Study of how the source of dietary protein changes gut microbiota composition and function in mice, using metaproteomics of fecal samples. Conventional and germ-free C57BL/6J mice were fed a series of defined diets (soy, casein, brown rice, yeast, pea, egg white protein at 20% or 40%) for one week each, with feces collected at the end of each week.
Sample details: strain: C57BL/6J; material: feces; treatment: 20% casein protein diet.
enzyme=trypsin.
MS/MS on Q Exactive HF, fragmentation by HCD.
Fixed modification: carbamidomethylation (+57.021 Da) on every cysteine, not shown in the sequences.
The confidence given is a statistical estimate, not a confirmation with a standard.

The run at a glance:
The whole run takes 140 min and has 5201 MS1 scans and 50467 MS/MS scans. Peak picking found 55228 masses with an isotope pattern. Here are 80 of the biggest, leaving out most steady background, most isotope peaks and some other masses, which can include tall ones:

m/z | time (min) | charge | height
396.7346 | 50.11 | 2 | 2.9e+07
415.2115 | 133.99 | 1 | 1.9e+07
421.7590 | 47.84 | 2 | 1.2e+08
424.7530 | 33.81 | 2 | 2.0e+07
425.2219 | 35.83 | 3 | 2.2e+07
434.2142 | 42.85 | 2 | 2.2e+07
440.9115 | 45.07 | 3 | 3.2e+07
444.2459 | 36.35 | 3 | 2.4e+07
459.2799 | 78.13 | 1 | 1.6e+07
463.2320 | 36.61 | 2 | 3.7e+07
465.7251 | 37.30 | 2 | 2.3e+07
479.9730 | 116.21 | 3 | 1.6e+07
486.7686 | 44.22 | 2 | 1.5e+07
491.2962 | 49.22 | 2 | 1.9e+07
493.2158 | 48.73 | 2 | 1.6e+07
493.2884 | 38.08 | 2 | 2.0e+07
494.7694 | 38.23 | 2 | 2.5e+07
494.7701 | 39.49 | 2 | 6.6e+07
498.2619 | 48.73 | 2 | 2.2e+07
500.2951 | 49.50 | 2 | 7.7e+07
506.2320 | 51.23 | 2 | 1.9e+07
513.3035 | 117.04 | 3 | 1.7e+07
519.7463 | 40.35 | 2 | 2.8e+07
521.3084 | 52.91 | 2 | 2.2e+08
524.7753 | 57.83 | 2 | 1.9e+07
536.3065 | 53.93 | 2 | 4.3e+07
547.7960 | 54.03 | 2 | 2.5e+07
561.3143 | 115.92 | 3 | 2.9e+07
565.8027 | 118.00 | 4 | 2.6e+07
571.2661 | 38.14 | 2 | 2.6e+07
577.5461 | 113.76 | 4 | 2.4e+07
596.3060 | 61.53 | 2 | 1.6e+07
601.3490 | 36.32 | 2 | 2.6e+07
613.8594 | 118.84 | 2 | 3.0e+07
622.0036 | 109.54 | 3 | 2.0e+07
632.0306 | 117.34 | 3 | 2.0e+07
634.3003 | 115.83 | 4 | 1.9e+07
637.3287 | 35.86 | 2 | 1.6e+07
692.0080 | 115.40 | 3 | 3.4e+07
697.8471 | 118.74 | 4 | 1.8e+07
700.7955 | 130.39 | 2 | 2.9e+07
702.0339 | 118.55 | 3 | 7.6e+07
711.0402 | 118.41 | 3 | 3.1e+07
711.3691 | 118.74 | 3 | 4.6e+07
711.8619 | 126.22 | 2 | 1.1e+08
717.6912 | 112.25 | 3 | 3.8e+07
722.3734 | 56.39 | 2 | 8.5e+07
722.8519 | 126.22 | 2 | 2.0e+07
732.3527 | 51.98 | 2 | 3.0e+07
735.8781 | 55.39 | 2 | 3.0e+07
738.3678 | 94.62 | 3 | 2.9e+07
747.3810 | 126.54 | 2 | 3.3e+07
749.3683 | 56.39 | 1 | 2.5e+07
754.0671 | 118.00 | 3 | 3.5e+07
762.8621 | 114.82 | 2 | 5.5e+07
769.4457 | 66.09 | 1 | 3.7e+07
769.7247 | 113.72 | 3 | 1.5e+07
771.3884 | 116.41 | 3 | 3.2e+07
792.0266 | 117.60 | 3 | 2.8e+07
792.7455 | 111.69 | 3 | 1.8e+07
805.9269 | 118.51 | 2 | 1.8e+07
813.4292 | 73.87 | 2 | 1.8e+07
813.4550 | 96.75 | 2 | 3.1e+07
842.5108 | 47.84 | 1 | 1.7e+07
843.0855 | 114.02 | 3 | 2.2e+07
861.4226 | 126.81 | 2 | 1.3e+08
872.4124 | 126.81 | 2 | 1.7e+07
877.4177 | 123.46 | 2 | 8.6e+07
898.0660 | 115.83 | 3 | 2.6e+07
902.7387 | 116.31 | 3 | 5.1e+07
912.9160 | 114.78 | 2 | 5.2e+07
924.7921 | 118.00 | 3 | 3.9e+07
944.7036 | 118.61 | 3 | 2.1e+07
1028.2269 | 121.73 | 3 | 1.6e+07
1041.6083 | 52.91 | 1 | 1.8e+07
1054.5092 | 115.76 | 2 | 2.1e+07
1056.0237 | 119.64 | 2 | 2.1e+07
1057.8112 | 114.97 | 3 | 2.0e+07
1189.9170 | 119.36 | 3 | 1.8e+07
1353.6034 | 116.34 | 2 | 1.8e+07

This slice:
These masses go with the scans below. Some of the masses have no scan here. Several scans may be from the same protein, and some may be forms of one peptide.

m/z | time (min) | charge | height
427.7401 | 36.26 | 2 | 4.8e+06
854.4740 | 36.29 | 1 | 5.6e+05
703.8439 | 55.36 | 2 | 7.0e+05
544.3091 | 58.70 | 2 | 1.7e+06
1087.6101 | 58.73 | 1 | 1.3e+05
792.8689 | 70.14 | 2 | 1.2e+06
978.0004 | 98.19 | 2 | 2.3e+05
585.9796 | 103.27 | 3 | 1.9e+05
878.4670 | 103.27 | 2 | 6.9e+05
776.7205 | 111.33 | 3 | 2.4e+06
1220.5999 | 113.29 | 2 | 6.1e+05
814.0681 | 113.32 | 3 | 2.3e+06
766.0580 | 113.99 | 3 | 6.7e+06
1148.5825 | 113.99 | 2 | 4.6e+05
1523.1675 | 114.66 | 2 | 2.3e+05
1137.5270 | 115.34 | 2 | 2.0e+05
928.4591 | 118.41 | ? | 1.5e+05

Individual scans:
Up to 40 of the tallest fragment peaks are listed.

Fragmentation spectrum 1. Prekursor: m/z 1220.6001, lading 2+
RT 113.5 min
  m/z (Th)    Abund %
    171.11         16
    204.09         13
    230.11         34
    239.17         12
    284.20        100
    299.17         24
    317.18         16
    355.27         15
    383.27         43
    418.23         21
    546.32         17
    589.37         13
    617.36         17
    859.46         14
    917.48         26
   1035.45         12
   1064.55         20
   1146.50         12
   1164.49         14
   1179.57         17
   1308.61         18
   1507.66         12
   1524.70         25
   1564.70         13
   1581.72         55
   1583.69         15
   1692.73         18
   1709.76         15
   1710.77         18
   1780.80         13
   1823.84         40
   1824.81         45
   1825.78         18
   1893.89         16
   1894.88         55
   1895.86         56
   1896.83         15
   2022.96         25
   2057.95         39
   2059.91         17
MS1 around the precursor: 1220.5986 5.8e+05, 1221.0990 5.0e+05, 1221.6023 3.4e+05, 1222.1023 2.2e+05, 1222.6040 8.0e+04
Proposed peptides:
- GLLVYANQGSEEDFKELETQGI, 0.99
Source protein: Aminopeptidase NAALADL1 (Naaladl1, Q7M758, Mus musculus)
Annotated peaks:
317.18 y3
418.23 y4
917.48 y8
1064.55 y9
1179.57 y10
1308.61 y11
1524.70 y13
1581.72 y14
1709.76 y15
1823.84 y16
1894.88 y17
2057.95 y18
171.11 b2
284.20 b3
383.27 b4
546.32 b5
617.36 b6
859.46 b8
1780.80 b16
1893.89 b17
2022.96 b18
299.17 y3-H2O
1507.66 y13-NH3
1564.70 y14-NH3
1692.73 y15-NH3
355.27 a4
589.37 a6
230.11 internal-TQ
1710.77 y15+i

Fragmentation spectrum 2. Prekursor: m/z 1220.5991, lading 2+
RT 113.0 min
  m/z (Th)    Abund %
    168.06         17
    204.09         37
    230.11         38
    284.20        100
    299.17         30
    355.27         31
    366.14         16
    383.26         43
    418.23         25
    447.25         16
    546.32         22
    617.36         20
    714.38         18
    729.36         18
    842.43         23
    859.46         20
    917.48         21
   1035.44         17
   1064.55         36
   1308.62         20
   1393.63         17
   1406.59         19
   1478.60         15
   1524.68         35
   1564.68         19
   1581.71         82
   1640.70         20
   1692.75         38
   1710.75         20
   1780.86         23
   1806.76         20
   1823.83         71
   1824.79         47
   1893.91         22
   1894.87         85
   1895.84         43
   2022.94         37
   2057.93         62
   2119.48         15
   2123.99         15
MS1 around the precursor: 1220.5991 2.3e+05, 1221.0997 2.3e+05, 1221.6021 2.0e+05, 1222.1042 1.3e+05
Same precursor as scan 1 and at about the same time. Recurring here: scan 1's y8, y9, y11, y13, y14, y16, y17 and y18.
Proposed peptides:
- GLLVYANQGSEEDFKELETQGI, 0.99
Source protein: Aminopeptidase NAALADL1 (Naaladl1, Q7M758, Mus musculus)
Annotated peaks:
418.23 y4
917.48 y8
1064.55 y9
1308.62 y11
1524.68 y13
1581.71 y14
1823.83 y16
1894.87 y17
2057.93 y18
284.20 b3
383.26 b4
546.32 b5
617.36 b6
859.46 b8
1780.86 b16
1893.91 b17
2022.94 b18
2123.99 b19
299.17 y3-H2O
1564.68 y14-NH3
1692.75 y15-NH3
1806.76 y16-NH3
714.38 b7-NH3
842.43 b8-NH3
355.27 a4
230.11 internal-TQ

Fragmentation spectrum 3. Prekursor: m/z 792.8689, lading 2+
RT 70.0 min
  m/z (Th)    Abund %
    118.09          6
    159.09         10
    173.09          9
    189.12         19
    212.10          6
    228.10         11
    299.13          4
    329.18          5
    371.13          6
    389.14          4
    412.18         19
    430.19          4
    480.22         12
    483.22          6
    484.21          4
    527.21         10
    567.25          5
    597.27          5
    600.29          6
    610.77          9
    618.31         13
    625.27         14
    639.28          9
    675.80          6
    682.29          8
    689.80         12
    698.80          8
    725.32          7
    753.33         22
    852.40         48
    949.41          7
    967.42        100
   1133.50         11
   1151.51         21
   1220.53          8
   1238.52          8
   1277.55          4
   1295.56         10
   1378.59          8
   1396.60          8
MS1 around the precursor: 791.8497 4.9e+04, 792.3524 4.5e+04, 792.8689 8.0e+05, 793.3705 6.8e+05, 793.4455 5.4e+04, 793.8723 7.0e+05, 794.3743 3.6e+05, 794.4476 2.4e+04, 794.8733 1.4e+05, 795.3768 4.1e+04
Proposed peptides:
- DSWVHGAVDPSSGTAV, 0.99
Source protein: Aminopeptidase NAALADL1 (Naaladl1, Q7M758, Mus musculus)
Annotated peaks:
118.09 y1
189.12 y2
618.31 y7
389.14 b3
625.27 b5
682.29 b6
753.33 b7
852.40 b8
967.42 b9
484.21 b9²⁺
1151.51 b11
1238.52 b12
1295.56 b13
1396.60 b14
698.80 b14²⁺
329.18 y4-H2O
600.29 y7-H2O
371.13 b3-H2O
949.41 b9-H2O
1133.50 b11-H2O
567.25 b11-H2O²⁺
1220.53 b12-H2O
610.77 b12-H2O²⁺
1277.55 b13-H2O
639.28 b13-H2O²⁺
1378.59 b14-H2O
689.80 b14-H2O²⁺
725.32 b15-H2O²⁺
597.27 a5
173.09 internal-TA
430.19 internal-PSSGT
159.09 immonium W

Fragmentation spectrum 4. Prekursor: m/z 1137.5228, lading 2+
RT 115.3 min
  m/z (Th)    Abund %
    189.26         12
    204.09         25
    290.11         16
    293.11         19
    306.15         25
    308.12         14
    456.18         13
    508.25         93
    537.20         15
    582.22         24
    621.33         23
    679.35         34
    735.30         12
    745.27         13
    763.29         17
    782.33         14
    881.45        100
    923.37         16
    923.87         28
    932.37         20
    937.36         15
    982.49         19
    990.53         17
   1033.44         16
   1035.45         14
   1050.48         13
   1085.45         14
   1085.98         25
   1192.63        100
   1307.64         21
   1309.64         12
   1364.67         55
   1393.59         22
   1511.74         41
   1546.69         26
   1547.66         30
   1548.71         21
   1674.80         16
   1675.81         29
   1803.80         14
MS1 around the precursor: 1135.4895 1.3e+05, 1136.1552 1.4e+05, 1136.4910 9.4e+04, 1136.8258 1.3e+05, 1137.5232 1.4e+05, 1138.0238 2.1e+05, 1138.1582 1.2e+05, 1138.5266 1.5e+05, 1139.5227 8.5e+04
Proposed peptides:
- GSYYEYFGDPLTPYLPAHPS, 0.99
Source protein: Aminopeptidase NAALADL1 (Naaladl1, Q7M758, Mus musculus)
Annotated peaks:
508.25 y5
621.33 y6
881.45 y8
982.49 y9
1192.63 y11
1307.64 y12
1364.67 y13
1511.74 y14
1674.80 y15
308.12 b3
763.29 b6
1393.59 b12
290.11 b3-H2O
582.22 b5-H2O
745.27 b6-H2O
735.30 a6
293.11 internal-YE
306.15 internal-PAH
456.18 internal-YYE
679.35 internal-PYLPAH
1675.81 y15+i

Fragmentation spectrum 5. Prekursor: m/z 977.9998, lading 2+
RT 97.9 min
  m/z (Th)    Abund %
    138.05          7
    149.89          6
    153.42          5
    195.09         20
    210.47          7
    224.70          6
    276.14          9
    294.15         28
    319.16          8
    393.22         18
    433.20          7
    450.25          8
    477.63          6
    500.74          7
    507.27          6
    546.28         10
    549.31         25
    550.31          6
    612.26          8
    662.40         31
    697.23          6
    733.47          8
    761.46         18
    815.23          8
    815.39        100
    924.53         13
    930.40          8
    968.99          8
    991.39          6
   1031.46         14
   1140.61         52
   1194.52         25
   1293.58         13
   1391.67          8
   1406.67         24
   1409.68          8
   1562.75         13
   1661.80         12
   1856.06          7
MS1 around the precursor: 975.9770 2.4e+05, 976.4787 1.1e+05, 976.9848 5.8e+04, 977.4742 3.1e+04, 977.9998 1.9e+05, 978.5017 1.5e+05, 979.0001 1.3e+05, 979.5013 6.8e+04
Proposed peptides:
- HGVVGVLVYTDPGDINDGK, 0.99
Source protein: Aminopeptidase NAALADL1 (Naaladl1, Q7M758, Mus musculus)
Annotated peaks:
319.16 y3
433.20 y4
546.28 y5
815.39 y8
930.40 y9
1031.46 y10
1194.52 y11
1293.58 y12
1406.67 y13
1562.75 y15
1661.80 y16
195.09 b2
294.15 b3
393.22 b4
450.25 b5
549.31 b6
662.40 b7
761.46 b8
924.53 b9
1140.61 b11
1409.68 b14
276.14 b3-H2O
1391.67 b14-H2O
733.47 a8
968.99 prec-H2O²⁺
612.26 internal-PGDIND

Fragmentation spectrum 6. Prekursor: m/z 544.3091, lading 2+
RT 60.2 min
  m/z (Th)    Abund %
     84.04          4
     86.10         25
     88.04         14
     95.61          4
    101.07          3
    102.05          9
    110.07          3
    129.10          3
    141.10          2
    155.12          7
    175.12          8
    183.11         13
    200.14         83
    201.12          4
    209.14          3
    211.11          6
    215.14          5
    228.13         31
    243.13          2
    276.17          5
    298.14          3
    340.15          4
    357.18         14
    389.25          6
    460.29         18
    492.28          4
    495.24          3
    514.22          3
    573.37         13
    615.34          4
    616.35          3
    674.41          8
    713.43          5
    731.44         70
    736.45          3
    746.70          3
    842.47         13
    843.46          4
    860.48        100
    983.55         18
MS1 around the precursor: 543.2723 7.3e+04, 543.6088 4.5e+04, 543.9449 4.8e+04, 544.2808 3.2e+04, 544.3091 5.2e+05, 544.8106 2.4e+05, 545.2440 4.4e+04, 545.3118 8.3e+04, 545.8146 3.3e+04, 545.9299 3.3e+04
Proposed peptides:
- NLEGTIALTR, 0.99
Source protein: Aminopeptidase NAALADL1 (Naaladl1, Q7M758, Mus musculus)
Annotated peaks:
175.12 y1
276.17 y2
389.25 y3
460.29 y4
573.37 y5
674.41 y6
731.44 y7
860.48 y8
228.13 b2
357.18 b3
713.43 y7-H2O
842.47 y8-H2O
843.46 y8-NH3
211.11 b2-NH3
340.15 b3-NH3
200.14 a2
215.14 internal-TI
243.13 internal-LE
84.04 immonium E-H2O
86.10 immonium L/I
102.05 immonium E

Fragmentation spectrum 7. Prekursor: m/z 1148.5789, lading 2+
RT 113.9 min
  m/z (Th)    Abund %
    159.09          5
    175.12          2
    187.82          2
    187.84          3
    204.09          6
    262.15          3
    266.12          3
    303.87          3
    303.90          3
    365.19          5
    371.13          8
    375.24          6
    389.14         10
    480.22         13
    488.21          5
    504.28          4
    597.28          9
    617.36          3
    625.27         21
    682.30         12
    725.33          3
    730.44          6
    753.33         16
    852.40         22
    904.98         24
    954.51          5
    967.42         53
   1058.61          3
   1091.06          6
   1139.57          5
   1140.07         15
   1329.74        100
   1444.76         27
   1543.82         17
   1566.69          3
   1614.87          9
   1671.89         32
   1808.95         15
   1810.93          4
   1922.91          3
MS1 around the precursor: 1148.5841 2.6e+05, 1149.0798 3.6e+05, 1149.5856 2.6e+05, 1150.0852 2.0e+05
Compared with scan 3, this peptide measures about 711.42 Da heavier. Recurring here: scan 3's b3, b5, b6, b7, b8 and b9. Moved by the same mass: scan 3's y7 to 1329.74 (y13 here).
Proposed peptides:
- DSWVHGAVDPSSGTAVLLEISR, 0.99
Source protein: Aminopeptidase NAALADL1 (Naaladl1, Q7M758, Mus musculus)
Annotated peaks:
175.12 y1
262.15 y2
375.24 y3
504.28 y4
617.36 y5
730.44 y6
1058.61 y10
1329.74 y13
1444.76 y14
1543.82 y15
1614.87 y16
1671.89 y17
1808.95 y18
904.98 y18²⁺
954.51 y19²⁺
1091.06 y21²⁺
389.14 b3
488.21 b4
625.27 b5
682.30 b6
753.33 b7
852.40 b8
967.42 b9
371.13 b3-H2O
597.28 a5
725.33 a7
1139.57 prec-H2O²⁺
1140.07 prec-NH3²⁺
266.12 internal-HGA
365.19 internal-VHGA
159.09 immonium W

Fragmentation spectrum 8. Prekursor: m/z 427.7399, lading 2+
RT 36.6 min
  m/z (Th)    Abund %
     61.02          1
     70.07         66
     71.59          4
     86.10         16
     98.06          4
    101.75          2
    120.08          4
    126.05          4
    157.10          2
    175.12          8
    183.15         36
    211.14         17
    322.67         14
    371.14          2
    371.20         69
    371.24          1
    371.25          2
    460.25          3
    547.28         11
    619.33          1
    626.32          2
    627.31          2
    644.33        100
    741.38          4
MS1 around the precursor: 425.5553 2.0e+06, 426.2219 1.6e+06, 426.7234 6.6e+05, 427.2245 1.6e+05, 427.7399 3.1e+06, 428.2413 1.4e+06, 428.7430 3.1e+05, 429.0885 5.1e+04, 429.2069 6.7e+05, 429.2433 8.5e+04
Proposed peptides:
- LPPSGVER, 0.99
Source protein: Aminopeptidase NAALADL1 (Naaladl1, Q7M758, Mus musculus)
Annotated peaks:
175.12 y1
460.25 y4
547.28 y5
644.33 y6
322.67 y6²⁺
741.38 y7
371.20 y7²⁺
211.14 b2
626.32 y6-H2O
627.31 y6-NH3
183.15 a2
157.10 internal-GV
70.07 immonium P
86.10 immonium L/I

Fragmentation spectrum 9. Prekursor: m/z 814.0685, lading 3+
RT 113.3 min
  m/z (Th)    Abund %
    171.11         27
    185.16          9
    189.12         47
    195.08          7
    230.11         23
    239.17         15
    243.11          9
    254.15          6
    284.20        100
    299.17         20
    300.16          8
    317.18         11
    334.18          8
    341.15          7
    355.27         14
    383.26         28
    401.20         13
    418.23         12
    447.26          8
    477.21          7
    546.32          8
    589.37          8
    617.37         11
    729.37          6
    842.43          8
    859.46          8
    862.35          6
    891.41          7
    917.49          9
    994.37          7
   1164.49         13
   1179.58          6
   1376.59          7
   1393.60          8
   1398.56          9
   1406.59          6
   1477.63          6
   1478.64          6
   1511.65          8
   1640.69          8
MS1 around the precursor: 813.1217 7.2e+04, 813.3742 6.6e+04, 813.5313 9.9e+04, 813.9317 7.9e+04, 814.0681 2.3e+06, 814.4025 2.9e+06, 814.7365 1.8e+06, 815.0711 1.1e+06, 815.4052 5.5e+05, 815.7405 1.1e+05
Same neutral mass as scan 2, at another charge and at about the same time. Recurring here: that scan's b3, b4, b5, b6, b8, y4 and y8.
Proposed peptides:
- GLLVYANQGSEEDFKELETQGI, 0.99
Source protein: Aminopeptidase NAALADL1 (Naaladl1, Q7M758, Mus musculus)
Annotated peaks:
189.12 y2
317.18 y3
418.23 y4
917.49 y8
1179.58 y10
171.11 b2
284.20 b3
383.26 b4
546.32 b5
617.37 b6
859.46 b8
299.17 y3-H2O
300.16 y3-NH3
401.20 y4-NH3
842.43 b8-NH3
355.27 a4
589.37 a6
230.11 internal-TQ
243.11 internal-NQ
334.18 internal-VYA
447.26 internal-LVYA
477.21 internal-YANQ

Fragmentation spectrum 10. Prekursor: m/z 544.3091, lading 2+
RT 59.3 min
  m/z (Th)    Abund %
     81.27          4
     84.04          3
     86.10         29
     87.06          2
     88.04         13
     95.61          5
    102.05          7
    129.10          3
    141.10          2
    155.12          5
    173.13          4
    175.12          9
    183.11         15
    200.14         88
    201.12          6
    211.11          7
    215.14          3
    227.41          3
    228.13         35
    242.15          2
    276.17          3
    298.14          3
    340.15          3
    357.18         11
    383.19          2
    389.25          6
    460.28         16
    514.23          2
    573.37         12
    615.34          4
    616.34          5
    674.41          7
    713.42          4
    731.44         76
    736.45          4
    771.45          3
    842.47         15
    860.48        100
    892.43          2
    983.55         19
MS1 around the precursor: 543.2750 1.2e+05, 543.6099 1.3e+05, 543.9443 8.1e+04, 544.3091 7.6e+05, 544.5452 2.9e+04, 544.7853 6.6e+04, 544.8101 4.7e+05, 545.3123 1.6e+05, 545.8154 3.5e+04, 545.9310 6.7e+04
Same precursor as scan 6. Recurring here: that scan's y1, y2, y3, y4, y5, y6, y7 and y8.
Proposed peptides:
- NLEGTIALTR, 0.99
Source protein: Aminopeptidase NAALADL1 (Naaladl1, Q7M758, Mus musculus)
Annotated peaks:
175.12 y1
276.17 y2
389.25 y3
460.28 y4
573.37 y5
674.41 y6
731.44 y7
860.48 y8
228.13 b2
357.18 b3
713.42 y7-H2O
842.47 y8-H2O
211.11 b2-NH3
340.15 b3-NH3
87.06 a1
200.14 a2
215.14 internal-TI
84.04 immonium E-H2O
86.10 immonium L/I
102.05 immonium E

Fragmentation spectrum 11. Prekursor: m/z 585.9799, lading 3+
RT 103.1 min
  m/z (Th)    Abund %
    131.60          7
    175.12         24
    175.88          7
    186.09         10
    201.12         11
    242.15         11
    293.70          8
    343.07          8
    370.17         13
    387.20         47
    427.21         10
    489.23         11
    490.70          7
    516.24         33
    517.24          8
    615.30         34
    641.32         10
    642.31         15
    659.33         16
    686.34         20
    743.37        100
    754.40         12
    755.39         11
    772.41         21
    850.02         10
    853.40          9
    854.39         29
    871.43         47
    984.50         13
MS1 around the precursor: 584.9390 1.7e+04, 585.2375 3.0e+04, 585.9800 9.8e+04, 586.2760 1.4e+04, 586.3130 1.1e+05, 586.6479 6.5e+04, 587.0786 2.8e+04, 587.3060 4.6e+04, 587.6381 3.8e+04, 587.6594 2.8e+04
Proposed peptides:
- TSSNVLGIIQGAVEPDR, 0.99
Source protein: Aminopeptidase NAALADL1 (Naaladl1, Q7M758, Mus musculus)
Annotated peaks:
175.12 y1
387.20 y3
516.24 y4
615.30 y5
686.34 y6
743.37 y7
871.43 y8
984.50 y9
489.23 b5
659.33 b7
772.41 b8
370.17 y3-NH3
854.39 y8-NH3
427.21 y8-H2O²⁺
641.32 b7-H2O
642.31 b7-NH3
754.40 b8-H2O
755.39 b8-NH3
186.09 internal-QG
242.15 internal-IQ

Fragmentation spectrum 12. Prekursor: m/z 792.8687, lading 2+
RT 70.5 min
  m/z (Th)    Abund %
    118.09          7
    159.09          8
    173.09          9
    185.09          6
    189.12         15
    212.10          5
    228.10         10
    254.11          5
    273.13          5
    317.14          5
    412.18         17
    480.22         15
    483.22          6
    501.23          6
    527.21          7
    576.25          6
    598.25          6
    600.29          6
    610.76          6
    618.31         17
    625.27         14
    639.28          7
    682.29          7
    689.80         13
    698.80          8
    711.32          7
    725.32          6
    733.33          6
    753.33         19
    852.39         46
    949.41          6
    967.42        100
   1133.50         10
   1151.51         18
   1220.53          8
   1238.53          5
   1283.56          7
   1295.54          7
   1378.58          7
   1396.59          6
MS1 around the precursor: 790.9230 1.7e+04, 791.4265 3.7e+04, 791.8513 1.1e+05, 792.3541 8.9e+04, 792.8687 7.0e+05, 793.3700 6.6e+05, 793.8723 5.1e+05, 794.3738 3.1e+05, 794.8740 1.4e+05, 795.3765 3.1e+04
The same precursor as scan 3 and at about the same time. Shared peaks include that scan's b11, b12, b13, b14, b14²⁺, y1, y2 and y7.
Proposed peptides:
- DSWVHGAVDPSSGTAV, 0.99
Source protein: Aminopeptidase NAALADL1 (Naaladl1, Q7M758, Mus musculus)
Annotated peaks:
118.09 y1
189.12 y2
618.31 y7
733.33 y8
625.27 b5
682.29 b6
753.33 b7
852.39 b8
967.42 b9
1151.51 b11
576.25 b11²⁺
1238.53 b12
1295.54 b13
1396.59 b14
698.80 b14²⁺
600.29 y7-H2O
949.41 b9-H2O
1133.50 b11-H2O
1220.53 b12-H2O
610.76 b12-H2O²⁺
639.28 b13-H2O²⁺
1378.58 b14-H2O
689.80 b14-H2O²⁺
725.32 b15-H2O²⁺
173.09 internal-TA
185.09 internal-PS
317.14 internal-SGTA
501.23 internal-PSSGTA
159.09 immonium W

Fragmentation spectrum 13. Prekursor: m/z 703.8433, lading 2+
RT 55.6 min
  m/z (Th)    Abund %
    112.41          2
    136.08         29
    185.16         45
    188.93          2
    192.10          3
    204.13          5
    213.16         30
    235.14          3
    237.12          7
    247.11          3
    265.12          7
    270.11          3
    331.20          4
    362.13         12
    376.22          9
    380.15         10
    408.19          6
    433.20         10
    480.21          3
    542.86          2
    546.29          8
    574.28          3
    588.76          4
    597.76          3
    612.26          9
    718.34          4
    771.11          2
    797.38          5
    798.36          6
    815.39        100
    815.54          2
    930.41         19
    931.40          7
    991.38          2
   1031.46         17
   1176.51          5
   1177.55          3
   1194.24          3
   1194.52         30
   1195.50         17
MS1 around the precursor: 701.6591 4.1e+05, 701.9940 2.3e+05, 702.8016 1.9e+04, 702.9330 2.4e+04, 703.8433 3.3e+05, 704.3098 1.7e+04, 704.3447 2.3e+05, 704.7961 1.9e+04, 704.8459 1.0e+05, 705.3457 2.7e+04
Compared with scan 5, the neutral mass is about 548.31 Da lighter. The peaks in common include scan 5's y4, y5, y8, y9, y10 and y11. Moved by the same mass: scan 5's b9 to 376.22 (b3 here).
Proposed peptides:
- LVYTDPGDINDGK, 0.99
Source protein: Aminopeptidase NAALADL1 (Naaladl1, Q7M758, Mus musculus)
Annotated peaks:
204.13 y2
433.20 y4
546.29 y5
718.34 y7
815.39 y8
408.19 y8²⁺
930.41 y9
1031.46 y10
1194.52 y11
597.76 y11²⁺
213.16 b2
376.22 b3
797.38 y8-H2O
798.36 y8-NH3
1176.51 y11-H2O
588.76 y11-H2O²⁺
574.28 b5-H2O
185.16 a2
237.12 internal-YT-CO
247.11 internal-YT-H2O
265.12 internal-YT
270.11 internal-DPG
362.13 internal-YTD-H2O
380.15 internal-YTD
612.26 internal-PGDIND
136.08 immonium Y

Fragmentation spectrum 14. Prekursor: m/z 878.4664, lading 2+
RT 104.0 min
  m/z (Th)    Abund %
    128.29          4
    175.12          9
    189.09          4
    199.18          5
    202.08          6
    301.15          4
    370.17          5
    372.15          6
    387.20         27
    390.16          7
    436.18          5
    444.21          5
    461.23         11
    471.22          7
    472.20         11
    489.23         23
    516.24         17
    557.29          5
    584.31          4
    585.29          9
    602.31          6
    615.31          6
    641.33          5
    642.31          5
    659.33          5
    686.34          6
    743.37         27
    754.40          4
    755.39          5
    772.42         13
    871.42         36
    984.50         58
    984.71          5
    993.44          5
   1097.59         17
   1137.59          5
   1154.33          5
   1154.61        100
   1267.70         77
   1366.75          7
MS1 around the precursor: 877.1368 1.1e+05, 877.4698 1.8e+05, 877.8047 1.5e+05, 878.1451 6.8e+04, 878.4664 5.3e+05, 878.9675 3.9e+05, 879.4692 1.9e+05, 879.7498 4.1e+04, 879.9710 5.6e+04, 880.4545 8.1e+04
The same neutral mass as scan 11, at another charge. Shared peaks include scan 11's y1, y3, y4, y5, y6, y7, y8 and y9.
Proposed peptides:
- TSSNVLGIIQGAVEPDR, 0.99
Source protein: Aminopeptidase NAALADL1 (Naaladl1, Q7M758, Mus musculus)
Annotated peaks:
175.12 y1
387.20 y3
516.24 y4
615.31 y5
686.34 y6
743.37 y7
871.42 y8
984.50 y9
1097.59 y10
1154.61 y11
1267.70 y12
1366.75 y13
189.09 b2
390.16 b4
489.23 b5
602.31 b6
659.33 b7
772.42 b8
370.17 y3-NH3
1137.59 y11-NH3
372.15 b4-H2O
471.22 b5-H2O
472.20 b5-NH3
584.31 b6-H2O
585.29 b6-NH3
641.33 b7-H2O
642.31 b7-NH3
754.40 b8-H2O
755.39 b8-NH3
461.23 a5
202.08 internal-SN
301.15 internal-SNV

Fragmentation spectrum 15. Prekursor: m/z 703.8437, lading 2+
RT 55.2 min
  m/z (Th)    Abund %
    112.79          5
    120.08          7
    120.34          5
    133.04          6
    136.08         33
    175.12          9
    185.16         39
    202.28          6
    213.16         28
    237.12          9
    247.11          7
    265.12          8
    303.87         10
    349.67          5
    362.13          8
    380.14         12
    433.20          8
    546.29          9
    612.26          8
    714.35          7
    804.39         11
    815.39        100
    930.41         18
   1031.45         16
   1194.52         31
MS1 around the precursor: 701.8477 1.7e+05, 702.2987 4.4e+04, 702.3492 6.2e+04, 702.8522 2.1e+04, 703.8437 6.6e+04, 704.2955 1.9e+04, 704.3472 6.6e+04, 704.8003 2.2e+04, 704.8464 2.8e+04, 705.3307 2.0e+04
The same precursor as scan 13 and at about the same time. Recurring here: scan 13's b2, y4, y5, y8, y9, y10 and y11.
Proposed peptides:
- LVYTDPGDINDGK, 0.99
Source protein: Aminopeptidase NAALADL1 (Naaladl1, Q7M758, Mus musculus)
Annotated peaks:
433.20 y4
546.29 y5
815.39 y8
930.41 y9
1031.45 y10
1194.52 y11
213.16 b2
185.16 a2
237.12 internal-YT-CO
247.11 internal-YT-H2O
265.12 internal-YT
362.13 internal-YTD-H2O
380.14 internal-YTD
612.26 internal-PGDIND
136.08 immonium Y

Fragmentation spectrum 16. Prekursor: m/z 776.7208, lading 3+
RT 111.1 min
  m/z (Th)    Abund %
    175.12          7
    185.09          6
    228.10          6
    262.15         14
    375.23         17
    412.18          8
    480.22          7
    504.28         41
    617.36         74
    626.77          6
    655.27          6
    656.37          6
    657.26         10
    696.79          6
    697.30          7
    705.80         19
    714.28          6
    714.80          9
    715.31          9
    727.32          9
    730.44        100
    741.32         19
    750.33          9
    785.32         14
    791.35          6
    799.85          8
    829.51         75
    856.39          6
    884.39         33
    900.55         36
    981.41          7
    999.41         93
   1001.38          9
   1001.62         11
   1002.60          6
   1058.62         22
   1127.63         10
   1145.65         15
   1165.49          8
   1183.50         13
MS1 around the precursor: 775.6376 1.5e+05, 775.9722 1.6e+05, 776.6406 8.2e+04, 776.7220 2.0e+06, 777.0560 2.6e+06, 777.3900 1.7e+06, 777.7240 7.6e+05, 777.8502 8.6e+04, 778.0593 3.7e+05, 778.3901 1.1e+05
Compared with scan 7, the neutral mass is about 32.00 Da heavier. Recurring here: scan 7's y1, y2, y3, y4, y5, y6 and y10. Shifted by that mass: that scan's b5 to 657.26, b6 to 714.28, b7 to 785.32, b8 to 884.39, b9 to 999.41.
Proposed peptides:
- DSW(diox)VHGAVDPSSGTAVLLEISR, 0.85
Source protein: Aminopeptidase NAALADL1 (Naaladl1, Q7M758, Mus musculus)
Annotated peaks:
175.12 y1
262.15 y2
375.23 y3
504.28 y4
617.36 y5
730.44 y6
829.51 y7
900.55 y8
1058.62 y10
1145.65 y11
657.26 b5
714.28 b6
785.32 b7
884.39 b8
999.41 b9
1183.50 b11
714.80 b14²⁺
750.33 b15²⁺
799.85 b16²⁺
856.39 b17²⁺
1127.63 y11-H2O
656.37 y13-H2O²⁺
981.41 b9-H2O
1165.49 b11-H2O
626.77 b12-H2O²⁺
655.27 b13-H2O²⁺
705.80 b14-H2O²⁺
741.32 b15-H2O²⁺
185.09 internal-PS
715.31 b14²⁺+i

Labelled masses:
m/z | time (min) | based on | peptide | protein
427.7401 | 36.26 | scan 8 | LPPSGVER | Naaladl1
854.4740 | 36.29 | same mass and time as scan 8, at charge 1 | LPPSGVER | Naaladl1
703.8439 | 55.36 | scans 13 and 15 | LVYTDPGDINDGK | Naaladl1
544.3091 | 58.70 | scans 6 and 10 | NLEGTIALTR | Naaladl1
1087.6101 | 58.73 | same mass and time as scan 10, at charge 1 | NLEGTIALTR | Naaladl1
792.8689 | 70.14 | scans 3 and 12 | DSWVHGAVDPSSGTAV | Naaladl1
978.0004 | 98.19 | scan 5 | HGVVGVLVYTDPGDINDGK | Naaladl1
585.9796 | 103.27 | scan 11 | TSSNVLGIIQGAVEPDR | Naaladl1
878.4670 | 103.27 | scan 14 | TSSNVLGIIQGAVEPDR | Naaladl1
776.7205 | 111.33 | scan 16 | DSW(diox)VHGAVDPSSGTAVLLEISR | Naaladl1
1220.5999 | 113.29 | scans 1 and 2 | GLLVYANQGSEEDFKELETQGI | Naaladl1
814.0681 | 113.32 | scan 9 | GLLVYANQGSEEDFKELETQGI | Naaladl1
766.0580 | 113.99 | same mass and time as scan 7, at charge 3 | DSWVHGAVDPSSGTAVLLEISR | Naaladl1
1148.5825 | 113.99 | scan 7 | DSWVHGAVDPSSGTAVLLEISR | Naaladl1
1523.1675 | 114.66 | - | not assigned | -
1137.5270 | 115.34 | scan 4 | GSYYEYFGDPLTPYLPAHPS | Naaladl1
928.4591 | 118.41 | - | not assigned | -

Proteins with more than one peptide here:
- Scans 1, 2, 3, 4, 5, 6, 7, 8, 9, 10, 11, 12, 13, 14, 15 and 16: 9 peptides of Aminopeptidase NAALADL1 (Naaladl1, Q7M758, Mus musculus). These scans cover residues 166-197, 213-231, 244-271, 350-366 and 375-396 of its 745 residues.